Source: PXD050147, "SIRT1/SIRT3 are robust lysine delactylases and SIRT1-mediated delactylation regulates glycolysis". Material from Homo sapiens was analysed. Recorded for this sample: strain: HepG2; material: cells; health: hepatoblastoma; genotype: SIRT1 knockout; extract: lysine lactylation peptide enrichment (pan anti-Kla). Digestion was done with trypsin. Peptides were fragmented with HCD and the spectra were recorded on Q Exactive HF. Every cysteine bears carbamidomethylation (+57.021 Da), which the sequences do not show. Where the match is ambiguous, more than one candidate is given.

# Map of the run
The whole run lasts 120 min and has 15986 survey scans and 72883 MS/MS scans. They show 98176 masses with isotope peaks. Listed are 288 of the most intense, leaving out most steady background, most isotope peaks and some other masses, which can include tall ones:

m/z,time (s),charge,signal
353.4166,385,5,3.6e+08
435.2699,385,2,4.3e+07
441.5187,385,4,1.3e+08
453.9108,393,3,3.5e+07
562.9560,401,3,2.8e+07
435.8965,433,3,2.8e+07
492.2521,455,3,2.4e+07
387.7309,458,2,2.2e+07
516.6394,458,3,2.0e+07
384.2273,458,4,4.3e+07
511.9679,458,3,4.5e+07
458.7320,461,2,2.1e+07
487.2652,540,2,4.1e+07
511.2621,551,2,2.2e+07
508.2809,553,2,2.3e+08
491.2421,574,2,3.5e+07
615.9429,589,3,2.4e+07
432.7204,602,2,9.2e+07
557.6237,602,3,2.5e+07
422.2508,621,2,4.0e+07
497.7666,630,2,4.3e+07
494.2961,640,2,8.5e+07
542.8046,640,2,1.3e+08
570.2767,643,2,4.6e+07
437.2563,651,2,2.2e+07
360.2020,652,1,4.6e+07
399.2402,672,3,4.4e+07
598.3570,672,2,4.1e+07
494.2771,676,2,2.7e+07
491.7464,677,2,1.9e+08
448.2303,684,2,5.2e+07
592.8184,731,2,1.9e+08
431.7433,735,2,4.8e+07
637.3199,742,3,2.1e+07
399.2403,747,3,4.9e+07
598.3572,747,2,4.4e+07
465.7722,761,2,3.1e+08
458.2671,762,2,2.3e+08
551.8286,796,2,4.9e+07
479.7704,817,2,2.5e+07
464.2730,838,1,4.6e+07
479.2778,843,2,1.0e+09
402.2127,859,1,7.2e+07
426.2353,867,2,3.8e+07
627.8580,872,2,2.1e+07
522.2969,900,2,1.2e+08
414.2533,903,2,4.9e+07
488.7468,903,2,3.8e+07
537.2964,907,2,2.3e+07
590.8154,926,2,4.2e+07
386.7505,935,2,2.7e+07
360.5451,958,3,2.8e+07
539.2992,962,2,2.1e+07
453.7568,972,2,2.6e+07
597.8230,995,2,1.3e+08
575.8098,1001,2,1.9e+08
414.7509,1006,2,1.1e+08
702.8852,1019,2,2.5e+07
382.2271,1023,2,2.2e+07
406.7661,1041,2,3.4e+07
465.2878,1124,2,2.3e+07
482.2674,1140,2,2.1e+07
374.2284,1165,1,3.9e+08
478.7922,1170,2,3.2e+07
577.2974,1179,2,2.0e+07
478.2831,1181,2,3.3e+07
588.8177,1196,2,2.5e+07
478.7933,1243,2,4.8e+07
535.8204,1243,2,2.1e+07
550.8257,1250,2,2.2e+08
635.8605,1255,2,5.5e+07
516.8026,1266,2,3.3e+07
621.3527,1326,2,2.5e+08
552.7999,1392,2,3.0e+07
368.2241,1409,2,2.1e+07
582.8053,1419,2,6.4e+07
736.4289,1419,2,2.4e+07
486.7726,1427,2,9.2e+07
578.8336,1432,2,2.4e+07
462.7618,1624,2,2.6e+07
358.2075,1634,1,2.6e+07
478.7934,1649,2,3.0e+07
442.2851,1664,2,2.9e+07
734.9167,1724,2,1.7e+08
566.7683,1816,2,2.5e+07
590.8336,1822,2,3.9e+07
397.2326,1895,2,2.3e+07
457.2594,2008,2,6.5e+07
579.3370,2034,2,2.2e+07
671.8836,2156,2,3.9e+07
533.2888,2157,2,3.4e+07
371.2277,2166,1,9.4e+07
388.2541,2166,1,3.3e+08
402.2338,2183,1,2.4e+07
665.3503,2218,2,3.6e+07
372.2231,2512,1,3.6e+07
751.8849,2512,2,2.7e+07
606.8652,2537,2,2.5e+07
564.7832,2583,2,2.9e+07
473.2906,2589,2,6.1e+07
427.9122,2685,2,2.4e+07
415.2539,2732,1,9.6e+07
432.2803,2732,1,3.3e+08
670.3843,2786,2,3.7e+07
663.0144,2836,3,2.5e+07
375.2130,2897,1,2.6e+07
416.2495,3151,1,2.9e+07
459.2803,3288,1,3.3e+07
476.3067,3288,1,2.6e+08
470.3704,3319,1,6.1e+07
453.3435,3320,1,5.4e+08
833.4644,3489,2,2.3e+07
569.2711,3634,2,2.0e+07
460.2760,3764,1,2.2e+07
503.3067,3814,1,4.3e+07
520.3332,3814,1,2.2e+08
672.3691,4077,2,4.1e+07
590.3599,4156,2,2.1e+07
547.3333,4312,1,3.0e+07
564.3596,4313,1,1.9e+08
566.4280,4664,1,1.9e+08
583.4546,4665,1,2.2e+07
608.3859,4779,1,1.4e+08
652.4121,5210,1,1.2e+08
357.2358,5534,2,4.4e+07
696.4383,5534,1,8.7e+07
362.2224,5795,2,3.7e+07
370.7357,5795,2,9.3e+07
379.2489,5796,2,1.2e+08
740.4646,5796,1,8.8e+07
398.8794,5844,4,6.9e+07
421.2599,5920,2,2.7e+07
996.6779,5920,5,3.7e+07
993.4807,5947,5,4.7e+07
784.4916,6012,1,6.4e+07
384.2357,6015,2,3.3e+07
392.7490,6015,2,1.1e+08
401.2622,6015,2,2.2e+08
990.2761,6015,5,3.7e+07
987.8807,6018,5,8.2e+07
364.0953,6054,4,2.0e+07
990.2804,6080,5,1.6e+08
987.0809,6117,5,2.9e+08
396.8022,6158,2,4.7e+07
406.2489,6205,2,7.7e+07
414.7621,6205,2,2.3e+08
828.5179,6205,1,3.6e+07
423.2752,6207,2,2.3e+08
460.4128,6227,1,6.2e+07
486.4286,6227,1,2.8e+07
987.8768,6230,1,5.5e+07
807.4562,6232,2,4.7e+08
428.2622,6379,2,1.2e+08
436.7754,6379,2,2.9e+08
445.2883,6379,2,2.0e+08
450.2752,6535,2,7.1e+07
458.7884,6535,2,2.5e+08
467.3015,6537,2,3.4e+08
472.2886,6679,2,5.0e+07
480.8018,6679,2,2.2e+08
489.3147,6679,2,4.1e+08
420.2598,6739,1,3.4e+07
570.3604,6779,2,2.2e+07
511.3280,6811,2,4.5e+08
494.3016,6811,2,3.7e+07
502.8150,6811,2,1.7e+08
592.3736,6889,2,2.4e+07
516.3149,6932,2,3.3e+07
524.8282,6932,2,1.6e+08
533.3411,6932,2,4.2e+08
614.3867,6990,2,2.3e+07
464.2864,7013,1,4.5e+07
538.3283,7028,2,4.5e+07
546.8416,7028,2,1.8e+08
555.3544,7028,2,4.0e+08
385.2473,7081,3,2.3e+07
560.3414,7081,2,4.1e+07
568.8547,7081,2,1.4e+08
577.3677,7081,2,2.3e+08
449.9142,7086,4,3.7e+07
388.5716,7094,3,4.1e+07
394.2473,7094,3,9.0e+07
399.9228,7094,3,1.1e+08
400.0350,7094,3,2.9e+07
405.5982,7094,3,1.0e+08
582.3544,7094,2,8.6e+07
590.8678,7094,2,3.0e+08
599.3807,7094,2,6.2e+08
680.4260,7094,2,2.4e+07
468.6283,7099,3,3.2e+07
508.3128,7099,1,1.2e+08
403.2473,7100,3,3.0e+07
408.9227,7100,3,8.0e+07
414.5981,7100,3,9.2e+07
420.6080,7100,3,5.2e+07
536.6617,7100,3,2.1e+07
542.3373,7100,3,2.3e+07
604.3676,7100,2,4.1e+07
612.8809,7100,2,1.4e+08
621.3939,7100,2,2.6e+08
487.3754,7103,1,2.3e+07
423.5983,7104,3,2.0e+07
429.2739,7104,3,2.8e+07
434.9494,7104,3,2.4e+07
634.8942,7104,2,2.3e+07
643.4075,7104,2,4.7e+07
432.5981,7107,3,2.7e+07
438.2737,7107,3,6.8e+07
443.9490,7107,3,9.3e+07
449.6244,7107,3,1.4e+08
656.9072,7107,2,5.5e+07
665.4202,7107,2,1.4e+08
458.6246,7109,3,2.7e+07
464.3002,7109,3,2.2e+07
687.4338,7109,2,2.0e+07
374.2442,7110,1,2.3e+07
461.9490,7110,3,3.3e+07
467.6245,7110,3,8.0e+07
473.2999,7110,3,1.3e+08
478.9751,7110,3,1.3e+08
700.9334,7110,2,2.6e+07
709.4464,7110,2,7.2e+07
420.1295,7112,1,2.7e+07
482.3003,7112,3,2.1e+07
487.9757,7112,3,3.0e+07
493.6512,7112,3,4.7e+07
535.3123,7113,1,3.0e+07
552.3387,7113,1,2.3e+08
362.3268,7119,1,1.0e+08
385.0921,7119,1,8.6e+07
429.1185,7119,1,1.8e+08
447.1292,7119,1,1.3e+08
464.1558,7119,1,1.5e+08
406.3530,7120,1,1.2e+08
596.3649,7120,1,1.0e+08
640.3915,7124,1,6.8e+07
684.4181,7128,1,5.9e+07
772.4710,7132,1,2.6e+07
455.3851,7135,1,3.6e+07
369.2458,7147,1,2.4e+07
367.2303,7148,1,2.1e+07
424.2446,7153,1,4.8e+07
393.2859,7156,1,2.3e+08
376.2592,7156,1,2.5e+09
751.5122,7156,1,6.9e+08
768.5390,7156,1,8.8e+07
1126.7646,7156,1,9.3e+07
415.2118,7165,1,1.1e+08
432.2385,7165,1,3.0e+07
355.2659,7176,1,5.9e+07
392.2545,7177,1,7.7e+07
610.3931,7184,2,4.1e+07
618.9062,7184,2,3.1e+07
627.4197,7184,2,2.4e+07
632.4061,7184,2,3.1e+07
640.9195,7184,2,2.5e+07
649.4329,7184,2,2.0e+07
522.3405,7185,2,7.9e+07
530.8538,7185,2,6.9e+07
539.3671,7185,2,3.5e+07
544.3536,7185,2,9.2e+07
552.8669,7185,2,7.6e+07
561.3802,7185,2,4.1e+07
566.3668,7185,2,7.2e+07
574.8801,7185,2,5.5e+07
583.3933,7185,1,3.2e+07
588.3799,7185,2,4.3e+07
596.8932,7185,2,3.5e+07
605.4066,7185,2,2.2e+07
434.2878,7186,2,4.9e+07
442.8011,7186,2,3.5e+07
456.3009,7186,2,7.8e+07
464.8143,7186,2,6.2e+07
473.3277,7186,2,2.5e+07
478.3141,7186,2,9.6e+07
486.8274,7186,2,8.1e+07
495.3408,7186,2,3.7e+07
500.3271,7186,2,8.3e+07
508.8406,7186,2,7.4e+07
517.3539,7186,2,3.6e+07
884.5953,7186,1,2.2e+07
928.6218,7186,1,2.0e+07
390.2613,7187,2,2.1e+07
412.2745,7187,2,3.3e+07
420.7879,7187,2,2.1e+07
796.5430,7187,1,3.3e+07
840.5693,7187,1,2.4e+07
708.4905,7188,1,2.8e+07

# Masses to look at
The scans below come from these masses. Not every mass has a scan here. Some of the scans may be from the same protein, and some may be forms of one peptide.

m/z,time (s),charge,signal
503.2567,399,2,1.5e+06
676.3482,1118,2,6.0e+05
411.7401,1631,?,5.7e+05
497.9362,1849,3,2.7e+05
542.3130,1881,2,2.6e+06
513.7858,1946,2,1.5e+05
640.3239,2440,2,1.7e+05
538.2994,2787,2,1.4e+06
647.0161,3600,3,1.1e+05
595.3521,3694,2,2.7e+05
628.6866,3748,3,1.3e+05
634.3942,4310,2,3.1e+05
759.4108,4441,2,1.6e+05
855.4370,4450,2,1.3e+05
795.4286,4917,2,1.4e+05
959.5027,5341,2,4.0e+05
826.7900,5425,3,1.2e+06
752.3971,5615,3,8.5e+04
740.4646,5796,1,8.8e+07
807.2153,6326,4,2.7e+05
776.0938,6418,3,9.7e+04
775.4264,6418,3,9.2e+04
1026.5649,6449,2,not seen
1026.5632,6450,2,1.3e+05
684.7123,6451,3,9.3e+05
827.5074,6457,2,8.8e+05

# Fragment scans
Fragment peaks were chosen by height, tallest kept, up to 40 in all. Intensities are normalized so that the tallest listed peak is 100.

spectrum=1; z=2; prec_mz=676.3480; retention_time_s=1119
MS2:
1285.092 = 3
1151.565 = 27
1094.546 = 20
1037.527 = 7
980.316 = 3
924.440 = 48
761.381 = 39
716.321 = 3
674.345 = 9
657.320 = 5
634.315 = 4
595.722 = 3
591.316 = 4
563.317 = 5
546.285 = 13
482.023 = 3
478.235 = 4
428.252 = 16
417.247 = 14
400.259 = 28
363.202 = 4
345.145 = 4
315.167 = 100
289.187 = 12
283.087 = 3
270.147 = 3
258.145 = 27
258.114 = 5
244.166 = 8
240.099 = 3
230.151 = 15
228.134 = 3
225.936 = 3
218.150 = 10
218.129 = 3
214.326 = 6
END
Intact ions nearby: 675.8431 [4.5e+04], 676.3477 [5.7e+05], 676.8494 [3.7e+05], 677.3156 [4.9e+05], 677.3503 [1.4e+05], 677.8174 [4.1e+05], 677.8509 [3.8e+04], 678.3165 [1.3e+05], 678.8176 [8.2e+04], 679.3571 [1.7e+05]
Peptide candidates:
1. K(+72.02)GGLYSQEQAAK (90%)
Source protein: Guanine nucleotide-binding protein-like 3-like protein (GNL3L, Q9NVN8)
Fragment ions: 218.15 is y2, 289.19 is y3, 417.25 is y4, 546.29 is y5, 674.35 is y6, 761.38 is y7, 924.44 is y8, 1037.53 is y9, 1094.55 is y10, 1151.57 is y11, 258.15 is b2, 315.17 is b3, 428.25 is b4, 591.32 is b5, 657.32 is y6-NH3, 230.15 is a2, 563.32 is a5, 228.13 is internal GGL

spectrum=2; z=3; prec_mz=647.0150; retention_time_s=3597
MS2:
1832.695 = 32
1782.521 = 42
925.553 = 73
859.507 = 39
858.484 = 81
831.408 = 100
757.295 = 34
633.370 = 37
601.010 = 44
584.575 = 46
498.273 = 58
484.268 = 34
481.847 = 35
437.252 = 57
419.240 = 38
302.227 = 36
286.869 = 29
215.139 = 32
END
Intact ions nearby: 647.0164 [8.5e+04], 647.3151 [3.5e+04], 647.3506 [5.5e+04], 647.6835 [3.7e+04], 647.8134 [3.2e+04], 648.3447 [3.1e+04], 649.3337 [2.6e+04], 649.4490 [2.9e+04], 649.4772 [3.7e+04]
Peptide candidates:
1. HK(+72.02)VPVPQHLPEDLTEK (40%)
2. something unlisted (60%)
Source protein: Pogo transposable element with KRAB domain (POGK, Q9P215), if the peptide is right
Fragment ions: 831.41 is y7, 437.25 is b3, 633.37 is b5, 858.48 is b7, 498.27 is b8++, 419.24 is b3-H2O, 215.14 is internal LT

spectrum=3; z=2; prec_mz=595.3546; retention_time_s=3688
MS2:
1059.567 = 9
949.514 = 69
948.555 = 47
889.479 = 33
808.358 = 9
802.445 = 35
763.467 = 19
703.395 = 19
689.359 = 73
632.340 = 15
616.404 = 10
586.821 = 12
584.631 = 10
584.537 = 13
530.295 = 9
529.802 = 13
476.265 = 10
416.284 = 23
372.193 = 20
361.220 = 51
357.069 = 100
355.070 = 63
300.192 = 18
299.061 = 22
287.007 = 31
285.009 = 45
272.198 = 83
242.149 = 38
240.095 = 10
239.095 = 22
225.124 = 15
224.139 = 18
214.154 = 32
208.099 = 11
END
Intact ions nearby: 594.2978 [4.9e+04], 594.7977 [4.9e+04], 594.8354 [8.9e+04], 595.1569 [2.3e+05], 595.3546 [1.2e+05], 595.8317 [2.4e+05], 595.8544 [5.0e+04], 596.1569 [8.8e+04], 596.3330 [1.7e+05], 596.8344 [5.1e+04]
Peptide candidates:
1. LQGQFK(+72.02)GLVK (40%)
2. something unlisted (60%)
Source protein: RRP12-like protein (RRP12, Q5JTH9), if the peptide is right
Fragment ions: 416.28 is y4, 616.40 is y5, 763.47 is y6, 948.56 is y8, 242.15 is b2, 300.19 is y5-NH3++, 1059.57 is y9-NH3, 530.30 is y9-NH3++, 224.14 is b2-H2O, 225.12 is b2-NH3, 214.15 is a2

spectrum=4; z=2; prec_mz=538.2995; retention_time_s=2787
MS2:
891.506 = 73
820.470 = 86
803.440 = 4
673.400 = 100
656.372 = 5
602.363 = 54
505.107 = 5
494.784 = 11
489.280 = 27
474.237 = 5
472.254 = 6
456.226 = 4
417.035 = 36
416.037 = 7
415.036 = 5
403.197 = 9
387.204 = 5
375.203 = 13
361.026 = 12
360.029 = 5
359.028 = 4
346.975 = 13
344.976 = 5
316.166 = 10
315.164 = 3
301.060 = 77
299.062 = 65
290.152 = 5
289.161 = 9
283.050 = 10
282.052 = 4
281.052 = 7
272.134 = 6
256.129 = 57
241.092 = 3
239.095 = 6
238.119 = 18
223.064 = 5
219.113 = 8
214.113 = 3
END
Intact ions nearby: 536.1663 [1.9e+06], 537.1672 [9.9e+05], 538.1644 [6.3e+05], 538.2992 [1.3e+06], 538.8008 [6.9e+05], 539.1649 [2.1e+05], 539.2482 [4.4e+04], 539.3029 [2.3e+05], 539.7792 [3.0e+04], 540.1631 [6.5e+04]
Peptide candidates:
1. SPAFALK(+72.02)NR (75%)
2. something unlisted (25%)
Source protein: Targeting protein for Xklp2 (TPX2, Q9ULW0), if the peptide is right
Fragment ions: 289.16 is y2, 489.28 is y3, 602.36 is y4, 673.40 is y5, 820.47 is y6, 891.51 is y7, 494.78 is y8++, 256.13 is b3, 403.20 is b4, 474.24 is b5, 272.13 is y2-NH3, 472.25 is y3-NH3, 656.37 is y5-NH3, 803.44 is y6-NH3, 238.12 is b3-H2O, 456.23 is b5-H2O, 375.20 is a4, 219.11 is internal AF, 290.15 is internal AFA, 315.16 is internal K(+72.02)N, 316.17 is internal PAF, 387.20 is internal PAFA

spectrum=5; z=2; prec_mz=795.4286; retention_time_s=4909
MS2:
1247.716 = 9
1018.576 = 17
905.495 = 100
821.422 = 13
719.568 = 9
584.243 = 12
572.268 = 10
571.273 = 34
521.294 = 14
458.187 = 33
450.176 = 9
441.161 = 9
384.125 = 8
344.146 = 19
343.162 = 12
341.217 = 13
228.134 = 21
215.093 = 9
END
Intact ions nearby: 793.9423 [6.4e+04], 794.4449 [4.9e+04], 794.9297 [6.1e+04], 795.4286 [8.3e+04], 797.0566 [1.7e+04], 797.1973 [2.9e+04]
Peptide candidates:
1. DDINLLPSK(+72.02)SSVTK isolated at M+1 (40%)
2. something unlisted (60%)
Source protein: Targeting protein for Xklp2 (TPX2, Q9ULW0), if the peptide is right
Fragment ions: 521.29 is y5, 905.50 is y8, 1018.58 is y9, 344.15 is b3, 458.19 is b4, 571.27 is b5, 441.16 is b4-NH3, 228.13 is internal IN, 341.22 is internal INL, 343.16 is internal DIN

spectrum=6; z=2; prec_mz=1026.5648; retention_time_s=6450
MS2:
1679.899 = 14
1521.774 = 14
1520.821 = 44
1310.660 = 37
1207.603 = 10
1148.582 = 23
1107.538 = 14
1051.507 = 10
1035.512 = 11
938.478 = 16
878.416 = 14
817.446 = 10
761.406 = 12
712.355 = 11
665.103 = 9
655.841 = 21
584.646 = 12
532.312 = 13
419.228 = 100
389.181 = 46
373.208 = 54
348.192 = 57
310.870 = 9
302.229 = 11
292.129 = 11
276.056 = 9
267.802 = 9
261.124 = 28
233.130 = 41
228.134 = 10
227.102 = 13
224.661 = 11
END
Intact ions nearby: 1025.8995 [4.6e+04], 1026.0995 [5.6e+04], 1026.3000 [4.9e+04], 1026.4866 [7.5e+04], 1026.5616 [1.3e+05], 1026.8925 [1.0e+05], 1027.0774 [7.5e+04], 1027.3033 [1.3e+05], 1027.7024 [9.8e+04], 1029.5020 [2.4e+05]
Peptide candidates:
1. FK(+72.02)ALPLPHFDTINLPEK (40%)
2. something unlisted (60%)
Source protein: Targeting protein for Xklp2 (TPX2, Q9ULW0), if the peptide is right
Fragment ions: 373.21 is y3, 1310.66 is y11, 655.84 is y11++, 1520.82 is y13, 817.45 is y14++, 348.19 is b2, 419.23 is b3, 532.31 is b4, 1679.90 is b14, 227.10 is internal PE, 228.13 is internal IN

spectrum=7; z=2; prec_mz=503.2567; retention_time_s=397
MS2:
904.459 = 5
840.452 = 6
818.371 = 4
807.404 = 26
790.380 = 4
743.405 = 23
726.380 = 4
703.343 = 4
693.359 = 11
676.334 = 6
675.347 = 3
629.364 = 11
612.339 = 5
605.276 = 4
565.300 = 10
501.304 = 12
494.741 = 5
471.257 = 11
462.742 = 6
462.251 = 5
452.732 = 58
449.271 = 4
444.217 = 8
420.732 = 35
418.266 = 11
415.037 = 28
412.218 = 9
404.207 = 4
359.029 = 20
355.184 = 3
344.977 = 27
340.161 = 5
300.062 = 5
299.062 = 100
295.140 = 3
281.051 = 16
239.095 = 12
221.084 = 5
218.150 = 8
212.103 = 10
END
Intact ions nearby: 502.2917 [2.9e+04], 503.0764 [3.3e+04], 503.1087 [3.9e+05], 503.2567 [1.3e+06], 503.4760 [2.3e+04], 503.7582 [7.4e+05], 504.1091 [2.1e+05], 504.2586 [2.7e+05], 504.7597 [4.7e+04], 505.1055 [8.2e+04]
Peptide candidates:
1. TPNQM(+15.99)K(+72.02)AK (75%)
2. something unlisted (25%)
Source protein: Serine/arginine-rich splicing factor 10 (SRSF10, O75494), if the peptide is right
Fragment ions: 218.15 is y2, 418.27 is y3, 565.30 is y4, 693.36 is y5, 807.40 is y6, 404.21 is y6++, 904.46 is y7, 452.73 is y7++, 501.30 is y4-CH4SO, 629.36 is y5-CH4SO, 676.33 is y5-NH3, 743.41 is y6-CH4SO, 790.38 is y6-NH3, 420.73 is y7-CH4SO++, 444.22 is y7-NH3++, 295.14 is b3-H2O, 471.26 is prec-CH4SO++, 494.74 is prec-NH3++, 340.16 is internal PNQ

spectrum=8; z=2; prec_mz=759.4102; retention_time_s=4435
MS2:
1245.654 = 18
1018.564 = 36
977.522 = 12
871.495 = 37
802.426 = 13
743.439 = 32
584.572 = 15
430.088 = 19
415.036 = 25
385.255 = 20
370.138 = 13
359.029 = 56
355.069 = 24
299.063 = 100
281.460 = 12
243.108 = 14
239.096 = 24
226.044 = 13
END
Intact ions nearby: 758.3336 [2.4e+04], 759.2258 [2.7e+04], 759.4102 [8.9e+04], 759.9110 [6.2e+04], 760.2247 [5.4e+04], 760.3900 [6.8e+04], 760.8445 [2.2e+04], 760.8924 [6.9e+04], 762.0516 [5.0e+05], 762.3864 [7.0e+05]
Peptide candidates:
1. NGTGGLFQGK(+72.02)TPLR (40%)
2. something unlisted (60%)
Source protein: Targeting protein for Xklp2 (TPX2, Q9ULW0), if the peptide is right
Fragment ions: 385.26 is y3, 743.44 is y6, 871.50 is y7, 1018.56 is y8, 370.14 is b5-NH3

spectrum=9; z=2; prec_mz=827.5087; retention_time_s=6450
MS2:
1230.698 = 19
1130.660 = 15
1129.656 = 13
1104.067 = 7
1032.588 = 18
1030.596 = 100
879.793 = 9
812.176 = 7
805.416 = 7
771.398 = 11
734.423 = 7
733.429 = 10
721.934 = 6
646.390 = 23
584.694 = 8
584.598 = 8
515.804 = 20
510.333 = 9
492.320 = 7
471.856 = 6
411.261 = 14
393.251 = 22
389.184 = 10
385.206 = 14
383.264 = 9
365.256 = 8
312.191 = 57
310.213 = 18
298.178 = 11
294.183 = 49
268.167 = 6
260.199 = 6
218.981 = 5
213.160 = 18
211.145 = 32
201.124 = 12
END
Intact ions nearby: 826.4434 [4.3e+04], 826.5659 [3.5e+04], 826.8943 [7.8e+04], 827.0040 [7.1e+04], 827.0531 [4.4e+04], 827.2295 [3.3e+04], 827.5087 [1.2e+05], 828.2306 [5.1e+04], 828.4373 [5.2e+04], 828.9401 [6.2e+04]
Peptide candidates:
1. VLPITVPK(+72.02)SPAFALK isolated at M+1 (90%)
Source protein: Targeting protein for Xklp2 (TPX2, Q9ULW0)
Fragment ions: 260.20 is y2, 646.39 is y6, 733.43 is y7, 1030.60 is y9, 515.80 is y9++, 1129.66 is y10, 1230.70 is y11, 213.16 is b2, 310.21 is b3, 294.18 is internal PIT-H2O, 298.18 is internal TVP, 312.19 is internal PIT, 411.26 is internal PITV, 1130.66 is y10 iso1

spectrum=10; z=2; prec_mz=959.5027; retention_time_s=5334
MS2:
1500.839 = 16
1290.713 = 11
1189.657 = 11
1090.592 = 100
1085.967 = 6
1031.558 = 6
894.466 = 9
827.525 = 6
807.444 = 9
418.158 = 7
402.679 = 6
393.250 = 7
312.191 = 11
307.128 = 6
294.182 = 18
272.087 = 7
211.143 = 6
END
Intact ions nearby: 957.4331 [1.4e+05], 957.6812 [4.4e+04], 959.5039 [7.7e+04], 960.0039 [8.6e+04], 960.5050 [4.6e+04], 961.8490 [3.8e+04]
Peptide candidates:
1. SSDQPLTVPVSPK(+72.02)FSTR (35%)
2. something unlisted (65%)
Source protein: Targeting protein for Xklp2 (TPX2, Q9ULW0), if the peptide is right
Fragment ions: 807.44 is y6, 894.47 is y7, 1090.59 is y9, 1189.66 is y10, 1290.71 is y11, 1500.84 is y13, 418.16 is b4, 272.09 is b3-H2O, 211.14 is internal PL, 294.18 is internal PLT-H2O, 312.19 is internal PLT

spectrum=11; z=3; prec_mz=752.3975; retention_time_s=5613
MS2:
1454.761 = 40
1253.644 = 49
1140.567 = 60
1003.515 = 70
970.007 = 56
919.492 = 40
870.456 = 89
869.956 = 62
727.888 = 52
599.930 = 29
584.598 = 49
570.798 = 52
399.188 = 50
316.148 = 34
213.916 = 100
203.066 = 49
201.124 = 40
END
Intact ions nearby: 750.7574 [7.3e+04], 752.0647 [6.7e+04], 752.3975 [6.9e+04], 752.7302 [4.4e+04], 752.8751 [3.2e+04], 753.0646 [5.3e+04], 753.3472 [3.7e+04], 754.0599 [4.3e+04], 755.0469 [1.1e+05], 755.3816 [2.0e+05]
Peptide candidates:
1. SDLTVDAVK(+72.02)LHNELQSGSLR isolated at M+1 (40%)
2. something unlisted (60%)
Source protein: RRP12-like protein (RRP12, Q5JTH9), if the peptide is right
Fragment ions: 1003.52 is y9, 1140.57 is y10, 570.80 is y10++, 1253.64 is y11, 869.96 is y15++, 919.49 is y16++, 970.01 is y17++, 203.07 is b2, 316.15 is b3, 399.19 is b4-H2O, 201.12 is internal TV, 870.46 is y15++ iso1

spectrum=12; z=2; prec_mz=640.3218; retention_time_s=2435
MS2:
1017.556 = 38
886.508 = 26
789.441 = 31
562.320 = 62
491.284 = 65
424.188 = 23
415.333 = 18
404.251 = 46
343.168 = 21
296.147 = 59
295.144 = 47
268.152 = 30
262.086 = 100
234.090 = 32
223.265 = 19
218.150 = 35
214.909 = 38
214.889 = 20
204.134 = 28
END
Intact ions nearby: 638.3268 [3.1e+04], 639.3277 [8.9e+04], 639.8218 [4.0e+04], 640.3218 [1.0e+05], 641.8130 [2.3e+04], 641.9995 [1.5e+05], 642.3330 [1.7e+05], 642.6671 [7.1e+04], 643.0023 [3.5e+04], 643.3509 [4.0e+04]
Peptide candidates:
1. TCLDNLASK(+72.02)GK isolated at M+1 (90%)
Source protein: Ras GTPase-activating-like protein IQGAP1 (IQGAP1, P46940)
Fragment ions: 204.13 is y2, 404.25 is y3, 491.28 is y4, 562.32 is y5, 789.44 is y7, 1017.56 is y9, 262.09 is b2, 234.09 is a2

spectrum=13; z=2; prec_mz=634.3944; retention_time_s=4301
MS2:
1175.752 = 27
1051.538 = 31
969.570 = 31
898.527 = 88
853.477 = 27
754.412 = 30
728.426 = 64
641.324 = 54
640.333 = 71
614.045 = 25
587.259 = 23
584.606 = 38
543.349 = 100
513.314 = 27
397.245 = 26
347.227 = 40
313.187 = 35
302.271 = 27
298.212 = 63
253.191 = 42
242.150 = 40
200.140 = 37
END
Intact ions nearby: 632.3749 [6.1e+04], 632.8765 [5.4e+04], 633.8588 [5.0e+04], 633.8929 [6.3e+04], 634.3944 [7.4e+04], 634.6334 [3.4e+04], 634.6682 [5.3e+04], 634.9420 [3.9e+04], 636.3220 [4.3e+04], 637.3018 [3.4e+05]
Peptide candidates:
1. LALAGIGQPVK(+72.02)K isolated at M+1 (35%)
2. LALAGIGQPVKK(+72.02) isolated at M+1 (5%)
3. something unlisted (60%)
Too few site-determining ions to place the modification firmly.
Source protein: Targeting protein for Xklp2 (TPX2, Q9ULW0), if the peptide is right
Fragment ions for the first candidate: 347.23 is y2, 543.35 is y4, 728.43 is y6, 898.53 is y8, 969.57 is y9, 298.21 is b3, 242.15 is internal LAG, 313.19 is internal ALAG, 397.25 is internal PVK(+72.02)

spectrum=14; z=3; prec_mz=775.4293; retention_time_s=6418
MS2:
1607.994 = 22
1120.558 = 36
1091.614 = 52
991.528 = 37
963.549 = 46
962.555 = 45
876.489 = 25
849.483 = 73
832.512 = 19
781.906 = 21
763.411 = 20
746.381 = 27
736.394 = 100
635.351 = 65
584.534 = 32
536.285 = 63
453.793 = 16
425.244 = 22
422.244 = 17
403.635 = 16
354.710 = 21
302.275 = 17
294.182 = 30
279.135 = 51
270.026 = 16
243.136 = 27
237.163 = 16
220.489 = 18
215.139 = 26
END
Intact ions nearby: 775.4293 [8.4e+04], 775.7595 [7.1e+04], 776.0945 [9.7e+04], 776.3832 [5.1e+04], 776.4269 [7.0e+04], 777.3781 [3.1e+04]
Peptide candidates:
1. LHEK(+72.02)GVLLEIEDLQVNQFK (75%)
2. something unlisted (25%)
Source protein: Ras GTPase-activating-like protein IQGAP1 (IQGAP1, P46940), if the peptide is right
Fragment ions: 294.18 is y2, 422.24 is y3, 536.29 is y4, 635.35 is y5, 763.41 is y6, 876.49 is y7, 991.53 is y8, 1120.56 is y9, 736.39 is b6, 849.48 is b7, 425.24 is b7++, 962.56 is b8, 1091.61 is b9, 746.38 is y6-NH3, 215.14 is internal LE-CO, 243.14 is internal LE

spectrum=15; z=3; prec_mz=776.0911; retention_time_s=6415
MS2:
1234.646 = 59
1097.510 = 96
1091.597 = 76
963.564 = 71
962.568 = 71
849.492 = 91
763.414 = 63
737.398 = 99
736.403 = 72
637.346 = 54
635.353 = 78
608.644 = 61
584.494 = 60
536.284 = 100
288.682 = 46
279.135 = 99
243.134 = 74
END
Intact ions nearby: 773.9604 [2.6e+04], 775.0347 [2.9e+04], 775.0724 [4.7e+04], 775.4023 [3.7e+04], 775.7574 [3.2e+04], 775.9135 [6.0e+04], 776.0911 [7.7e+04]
Peptide candidates:
1. LHEK(+72.02)GVLLEIEDLQVNQFK isolated at M+2 (40%)
2. something unlisted (60%)
Source protein: Ras GTPase-activating-like protein IQGAP1 (IQGAP1, P46940), if the peptide is right
Fragment ions: 536.28 is y4, 635.35 is y5, 763.41 is y6, 736.40 is b6, 849.49 is b7, 962.57 is b8, 1091.60 is b9, 243.13 is internal LE, 963.56 is b8 iso1

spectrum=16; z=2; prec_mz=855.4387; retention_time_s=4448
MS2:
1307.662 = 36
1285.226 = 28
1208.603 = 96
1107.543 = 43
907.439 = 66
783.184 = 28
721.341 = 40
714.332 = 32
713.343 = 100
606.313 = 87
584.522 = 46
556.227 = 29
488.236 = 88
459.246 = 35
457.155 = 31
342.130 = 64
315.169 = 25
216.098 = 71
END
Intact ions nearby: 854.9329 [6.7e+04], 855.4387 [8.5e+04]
Peptide candidates:
1. SVSQVTK(+72.02)SVDFHFR isolated at M+1 (90%)
Source protein: Targeting protein for Xklp2 (TPX2, Q9ULW0)
Fragment ions: 459.25 is y3, 606.31 is y4, 721.34 is y5, 907.44 is y7, 1107.54 is y8, 1208.60 is y9, 1307.66 is y10, 216.10 is internal SQ

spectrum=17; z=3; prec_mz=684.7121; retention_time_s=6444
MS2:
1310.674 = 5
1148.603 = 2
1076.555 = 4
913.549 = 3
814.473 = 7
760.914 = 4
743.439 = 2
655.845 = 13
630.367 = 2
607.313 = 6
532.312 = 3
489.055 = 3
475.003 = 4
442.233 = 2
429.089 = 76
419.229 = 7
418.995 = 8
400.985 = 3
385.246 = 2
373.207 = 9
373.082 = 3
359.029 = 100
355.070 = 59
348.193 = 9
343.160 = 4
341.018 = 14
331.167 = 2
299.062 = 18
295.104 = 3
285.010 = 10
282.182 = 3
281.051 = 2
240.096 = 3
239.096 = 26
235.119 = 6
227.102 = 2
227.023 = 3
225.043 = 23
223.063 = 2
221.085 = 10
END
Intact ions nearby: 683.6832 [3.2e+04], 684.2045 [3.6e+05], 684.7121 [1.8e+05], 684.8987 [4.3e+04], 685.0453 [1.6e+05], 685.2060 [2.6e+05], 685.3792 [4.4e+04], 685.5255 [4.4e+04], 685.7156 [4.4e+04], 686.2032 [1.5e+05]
Peptide candidates:
1. FK(+72.02)ALPLPHFDTINLPEK (40%)
2. something unlisted (60%)
Source protein: Targeting protein for Xklp2 (TPX2, Q9ULW0), if the peptide is right
Fragment ions: 373.21 is y3, 814.47 is y7, 1076.56 is y9, 607.31 is y10++, 1310.67 is y11, 655.85 is y11++, 760.91 is y13++, 348.19 is b2, 419.23 is b3, 532.31 is b4, 331.17 is b2-NH3

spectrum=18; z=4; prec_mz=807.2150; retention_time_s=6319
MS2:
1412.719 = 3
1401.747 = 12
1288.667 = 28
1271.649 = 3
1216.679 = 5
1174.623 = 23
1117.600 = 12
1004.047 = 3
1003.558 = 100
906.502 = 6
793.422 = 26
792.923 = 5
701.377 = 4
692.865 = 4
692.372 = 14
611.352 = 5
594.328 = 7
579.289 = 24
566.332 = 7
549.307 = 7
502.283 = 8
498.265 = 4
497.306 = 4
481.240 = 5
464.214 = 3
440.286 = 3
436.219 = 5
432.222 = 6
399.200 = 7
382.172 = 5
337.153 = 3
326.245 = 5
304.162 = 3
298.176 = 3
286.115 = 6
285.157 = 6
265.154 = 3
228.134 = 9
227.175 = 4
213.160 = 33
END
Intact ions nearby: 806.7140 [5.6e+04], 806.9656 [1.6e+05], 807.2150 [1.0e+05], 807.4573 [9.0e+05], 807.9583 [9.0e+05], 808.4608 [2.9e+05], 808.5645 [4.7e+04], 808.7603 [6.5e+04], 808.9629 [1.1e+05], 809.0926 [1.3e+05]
Peptide candidates:
1. ILEGGPILPK(+72.02)KPPVKPPTEPIGFDLEIEK isolated at M+2 (15%)
2. ILEGGPILPKK(+72.02)PPVKPPTEPIGFDLEIEK isolated at M+2 (10%)
3. something unlisted (75%)
Too few site-determining ions to place the modification firmly.
Source protein: Targeting protein for Xklp2 (TPX2, Q9ULW0), if the peptide is right
Fragment ions for the first candidate: 792.92 is y14++, 906.50 is y16++, 1003.56 is y18++, 227.18 is b2, 1271.65 is y11-H2O, 549.31 is b6-H2O, 793.42 is y14++ iso1

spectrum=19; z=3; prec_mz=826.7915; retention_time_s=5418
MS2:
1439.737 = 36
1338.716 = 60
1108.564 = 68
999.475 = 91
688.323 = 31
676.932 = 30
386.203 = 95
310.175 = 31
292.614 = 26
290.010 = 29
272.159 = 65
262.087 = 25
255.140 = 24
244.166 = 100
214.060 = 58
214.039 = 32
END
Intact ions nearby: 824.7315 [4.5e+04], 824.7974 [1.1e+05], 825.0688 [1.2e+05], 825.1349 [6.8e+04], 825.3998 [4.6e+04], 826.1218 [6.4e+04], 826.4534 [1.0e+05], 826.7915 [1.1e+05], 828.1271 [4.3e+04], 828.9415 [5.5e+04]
Peptide candidates:
1. K(+72.02)ANLQQAIVTPLKPVDNTYYK isolated at M+2 (40%)
2. something unlisted (60%)
Source protein: Targeting protein for Xklp2 (TPX2, Q9ULW0), if the peptide is right
Fragment ions: 310.18 is y2, 688.32 is y5, 999.48 is y8, 272.16 is b2, 386.20 is b3, 244.17 is a2

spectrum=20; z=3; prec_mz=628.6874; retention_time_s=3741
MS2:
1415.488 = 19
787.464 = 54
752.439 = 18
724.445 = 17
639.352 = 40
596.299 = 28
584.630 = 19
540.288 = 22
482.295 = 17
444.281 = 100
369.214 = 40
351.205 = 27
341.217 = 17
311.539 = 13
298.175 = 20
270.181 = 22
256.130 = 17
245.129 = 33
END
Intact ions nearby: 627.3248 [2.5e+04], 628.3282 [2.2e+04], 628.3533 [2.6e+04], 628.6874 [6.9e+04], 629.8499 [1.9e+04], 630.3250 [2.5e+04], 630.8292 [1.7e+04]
Peptide candidates:
1. ARPNTVISQEPFVPK(+72.02)K isolated at M+1 (35%)
2. something unlisted (65%)
Source protein: Targeting protein for Xklp2 (TPX2, Q9ULW0), if the peptide is right
Fragment ions: 444.28 is y3, 787.46 is y6, 540.29 is b5, 639.35 is b6, 752.44 is b7, 724.45 is a7, 245.13 is internal PF, 270.18 is internal PK(+72.02)-CO, 298.18 is internal PK(+72.02)

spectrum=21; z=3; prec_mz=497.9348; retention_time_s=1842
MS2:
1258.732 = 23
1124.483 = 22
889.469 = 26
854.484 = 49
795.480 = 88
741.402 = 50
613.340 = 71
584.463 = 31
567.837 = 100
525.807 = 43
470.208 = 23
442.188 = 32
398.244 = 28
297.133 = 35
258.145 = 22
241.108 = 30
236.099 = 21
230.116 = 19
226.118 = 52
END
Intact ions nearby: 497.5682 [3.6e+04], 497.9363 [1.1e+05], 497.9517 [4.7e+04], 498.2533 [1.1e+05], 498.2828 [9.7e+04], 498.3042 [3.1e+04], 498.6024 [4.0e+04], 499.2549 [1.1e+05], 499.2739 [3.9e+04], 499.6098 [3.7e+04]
Peptide candidates:
1. DPQTPVLQTK(+72.02)HR (40%)
2. something unlisted (60%)
Source protein: Targeting protein for Xklp2 (TPX2, Q9ULW0), if the peptide is right
Fragment ions: 613.34 is y4, 741.40 is y5, 854.48 is y6, 525.81 is y8++, 442.19 is b4

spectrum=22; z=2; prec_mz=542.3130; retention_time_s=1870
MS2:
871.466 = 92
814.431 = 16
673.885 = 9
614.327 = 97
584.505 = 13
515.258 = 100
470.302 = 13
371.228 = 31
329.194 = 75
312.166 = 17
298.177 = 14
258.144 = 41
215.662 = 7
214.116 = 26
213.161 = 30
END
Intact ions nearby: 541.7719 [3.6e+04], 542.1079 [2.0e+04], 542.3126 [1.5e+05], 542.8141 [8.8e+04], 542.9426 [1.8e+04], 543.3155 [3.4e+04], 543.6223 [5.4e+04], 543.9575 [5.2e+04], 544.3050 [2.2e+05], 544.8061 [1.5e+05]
Peptide candidates:
1. VLGK(+72.02)VGEPGR (90%)
Source protein: U5 small nuclear ribonucleoprotein TSSC4 (TSSC4, Q9Y5U2)
Fragment ions: 329.19 is y3, 515.26 is y5, 614.33 is y6, 871.47 is y8, 213.16 is b2, 470.30 is b4, 312.17 is y3-NH3, 258.14 is internal GK(+72.02), 371.23 is internal LGK(+72.02)

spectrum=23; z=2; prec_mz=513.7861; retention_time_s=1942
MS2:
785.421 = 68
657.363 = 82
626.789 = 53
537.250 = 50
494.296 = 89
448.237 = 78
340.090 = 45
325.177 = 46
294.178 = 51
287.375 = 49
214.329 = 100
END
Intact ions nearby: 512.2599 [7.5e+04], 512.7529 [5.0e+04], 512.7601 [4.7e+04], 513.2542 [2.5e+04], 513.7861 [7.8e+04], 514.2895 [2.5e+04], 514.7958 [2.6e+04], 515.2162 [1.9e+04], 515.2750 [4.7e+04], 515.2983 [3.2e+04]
Peptide candidates:
1. LQQYK(+72.02)FK (80%)
2. LQQYKFK(+72.02) (5%)
Too few site-determining ions to place the modification firmly.
Source protein: Targeting protein for Xklp2 (TPX2, Q9ULW0)
Fragment ions for the first candidate: 294.18 is y2, 494.30 is y3, 657.36 is y4, 785.42 is y5

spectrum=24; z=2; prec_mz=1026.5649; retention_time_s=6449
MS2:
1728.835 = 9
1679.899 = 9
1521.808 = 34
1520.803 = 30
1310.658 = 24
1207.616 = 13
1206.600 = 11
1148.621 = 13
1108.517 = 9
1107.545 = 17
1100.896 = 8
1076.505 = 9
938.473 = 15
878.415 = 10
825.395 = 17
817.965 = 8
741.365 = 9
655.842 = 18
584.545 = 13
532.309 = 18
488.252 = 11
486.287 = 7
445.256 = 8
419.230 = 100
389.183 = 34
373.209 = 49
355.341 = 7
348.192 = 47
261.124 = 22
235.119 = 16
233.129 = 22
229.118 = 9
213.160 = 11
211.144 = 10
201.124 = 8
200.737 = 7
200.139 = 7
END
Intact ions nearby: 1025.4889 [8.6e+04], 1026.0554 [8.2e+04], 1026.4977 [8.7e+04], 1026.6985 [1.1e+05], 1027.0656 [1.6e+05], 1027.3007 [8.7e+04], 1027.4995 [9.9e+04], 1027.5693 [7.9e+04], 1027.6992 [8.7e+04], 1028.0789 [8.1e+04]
Peptide candidates:
1. FK(+72.02)ALPLPHFDTINLPEK (40%)
2. something unlisted (60%)
Source protein: Targeting protein for Xklp2 (TPX2, Q9ULW0), if the peptide is right
Fragment ions: 373.21 is y3, 486.29 is y4, 1310.66 is y11, 655.84 is y11++, 1520.80 is y13, 348.19 is b2, 419.23 is b3, 532.31 is b4, 1679.90 is b14, 211.14 is internal LP, 235.12 is internal PH, 445.26 is internal PLPH, 1521.81 is y13 iso1

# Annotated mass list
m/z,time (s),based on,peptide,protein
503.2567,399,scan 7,TPNQM(+15.99)K(+72.02)AK (uncertain),"SRSF10, if the peptide is right"
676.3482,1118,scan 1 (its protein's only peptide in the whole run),K(+72.02)GGLYSQEQAAK,GNL3L (rests on one peptide)
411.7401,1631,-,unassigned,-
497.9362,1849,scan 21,DPQTPVLQTK(+72.02)HR (only a guess),"TPX2, if the peptide is right"
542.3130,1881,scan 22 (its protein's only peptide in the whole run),VLGK(+72.02)VGEPGR,TSSC4 (rests on one peptide)
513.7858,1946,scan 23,LQQYK(+72.02)FK (site uncertain),TPX2
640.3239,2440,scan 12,TCLDNLASK(+72.02)GK isolated at M+1,IQGAP1
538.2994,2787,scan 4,SPAFALK(+72.02)NR (uncertain),"TPX2, if the peptide is right"
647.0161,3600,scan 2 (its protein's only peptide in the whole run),HK(+72.02)VPVPQHLPEDLTEK (only a guess),"POGK, if the peptide is right (rests on one peptide)"
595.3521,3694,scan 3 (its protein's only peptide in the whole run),LQGQFK(+72.02)GLVK (only a guess),"RRP12, if the peptide is right (rests on one peptide)"
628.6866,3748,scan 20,ARPNTVISQEPFVPK(+72.02)K isolated at M+1 (only a guess),"TPX2, if the peptide is right"
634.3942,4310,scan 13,LALAGIGQPVK(+72.02)K isolated at M+1 (only a guess),"TPX2, if the peptide is right"
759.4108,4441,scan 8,NGTGGLFQGK(+72.02)TPLR (only a guess),"TPX2, if the peptide is right"
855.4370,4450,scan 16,SVSQVTK(+72.02)SVDFHFR isolated at M+1,TPX2
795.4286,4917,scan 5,DDINLLPSK(+72.02)SSVTK isolated at M+1 (only a guess),"TPX2, if the peptide is right"
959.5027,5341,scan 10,SSDQPLTVPVSPK(+72.02)FSTR (only a guess),"TPX2, if the peptide is right"
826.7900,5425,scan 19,K(+72.02)ANLQQAIVTPLKPVDNTYYK isolated at M+2 (only a guess),"TPX2, if the peptide is right"
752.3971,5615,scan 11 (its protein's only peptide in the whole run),SDLTVDAVK(+72.02)LHNELQSGSLR isolated at M+1 (only a guess),"RRP12, if the peptide is right (rests on one peptide)"
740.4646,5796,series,"probably an ethoxylated polymer, in a series with steps of C2H4O",-
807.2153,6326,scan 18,ILEGGPILPK(+72.02)KPPVKPPTEPIGFDLEIEK isolated at M+2 (only a guess),"TPX2, if the peptide is right"
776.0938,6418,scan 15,LHEK(+72.02)GVLLEIEDLQVNQFK isolated at M+2 (only a guess),"IQGAP1, if the peptide is right"
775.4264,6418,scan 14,LHEK(+72.02)GVLLEIEDLQVNQFK (uncertain),"IQGAP1, if the peptide is right"
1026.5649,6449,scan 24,FK(+72.02)ALPLPHFDTINLPEK (only a guess),"TPX2, if the peptide is right"
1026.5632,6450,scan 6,FK(+72.02)ALPLPHFDTINLPEK (only a guess),"TPX2, if the peptide is right"
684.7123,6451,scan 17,FK(+72.02)ALPLPHFDTINLPEK (only a guess),"TPX2, if the peptide is right"
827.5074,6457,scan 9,VLPITVPK(+72.02)SPAFALK isolated at M+1,TPX2

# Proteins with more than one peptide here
- Scans 9, 16 and 23: 3 peptides of Targeting protein for Xklp2 (TPX2, Q9ULW0). These scans cover residues 250-263, 397-403 and 478-492 of its 747 residues. Scans 4, 5, 6, 8, 10, 13, 17, 18, 19, 20, 21 and 24 may belong here too.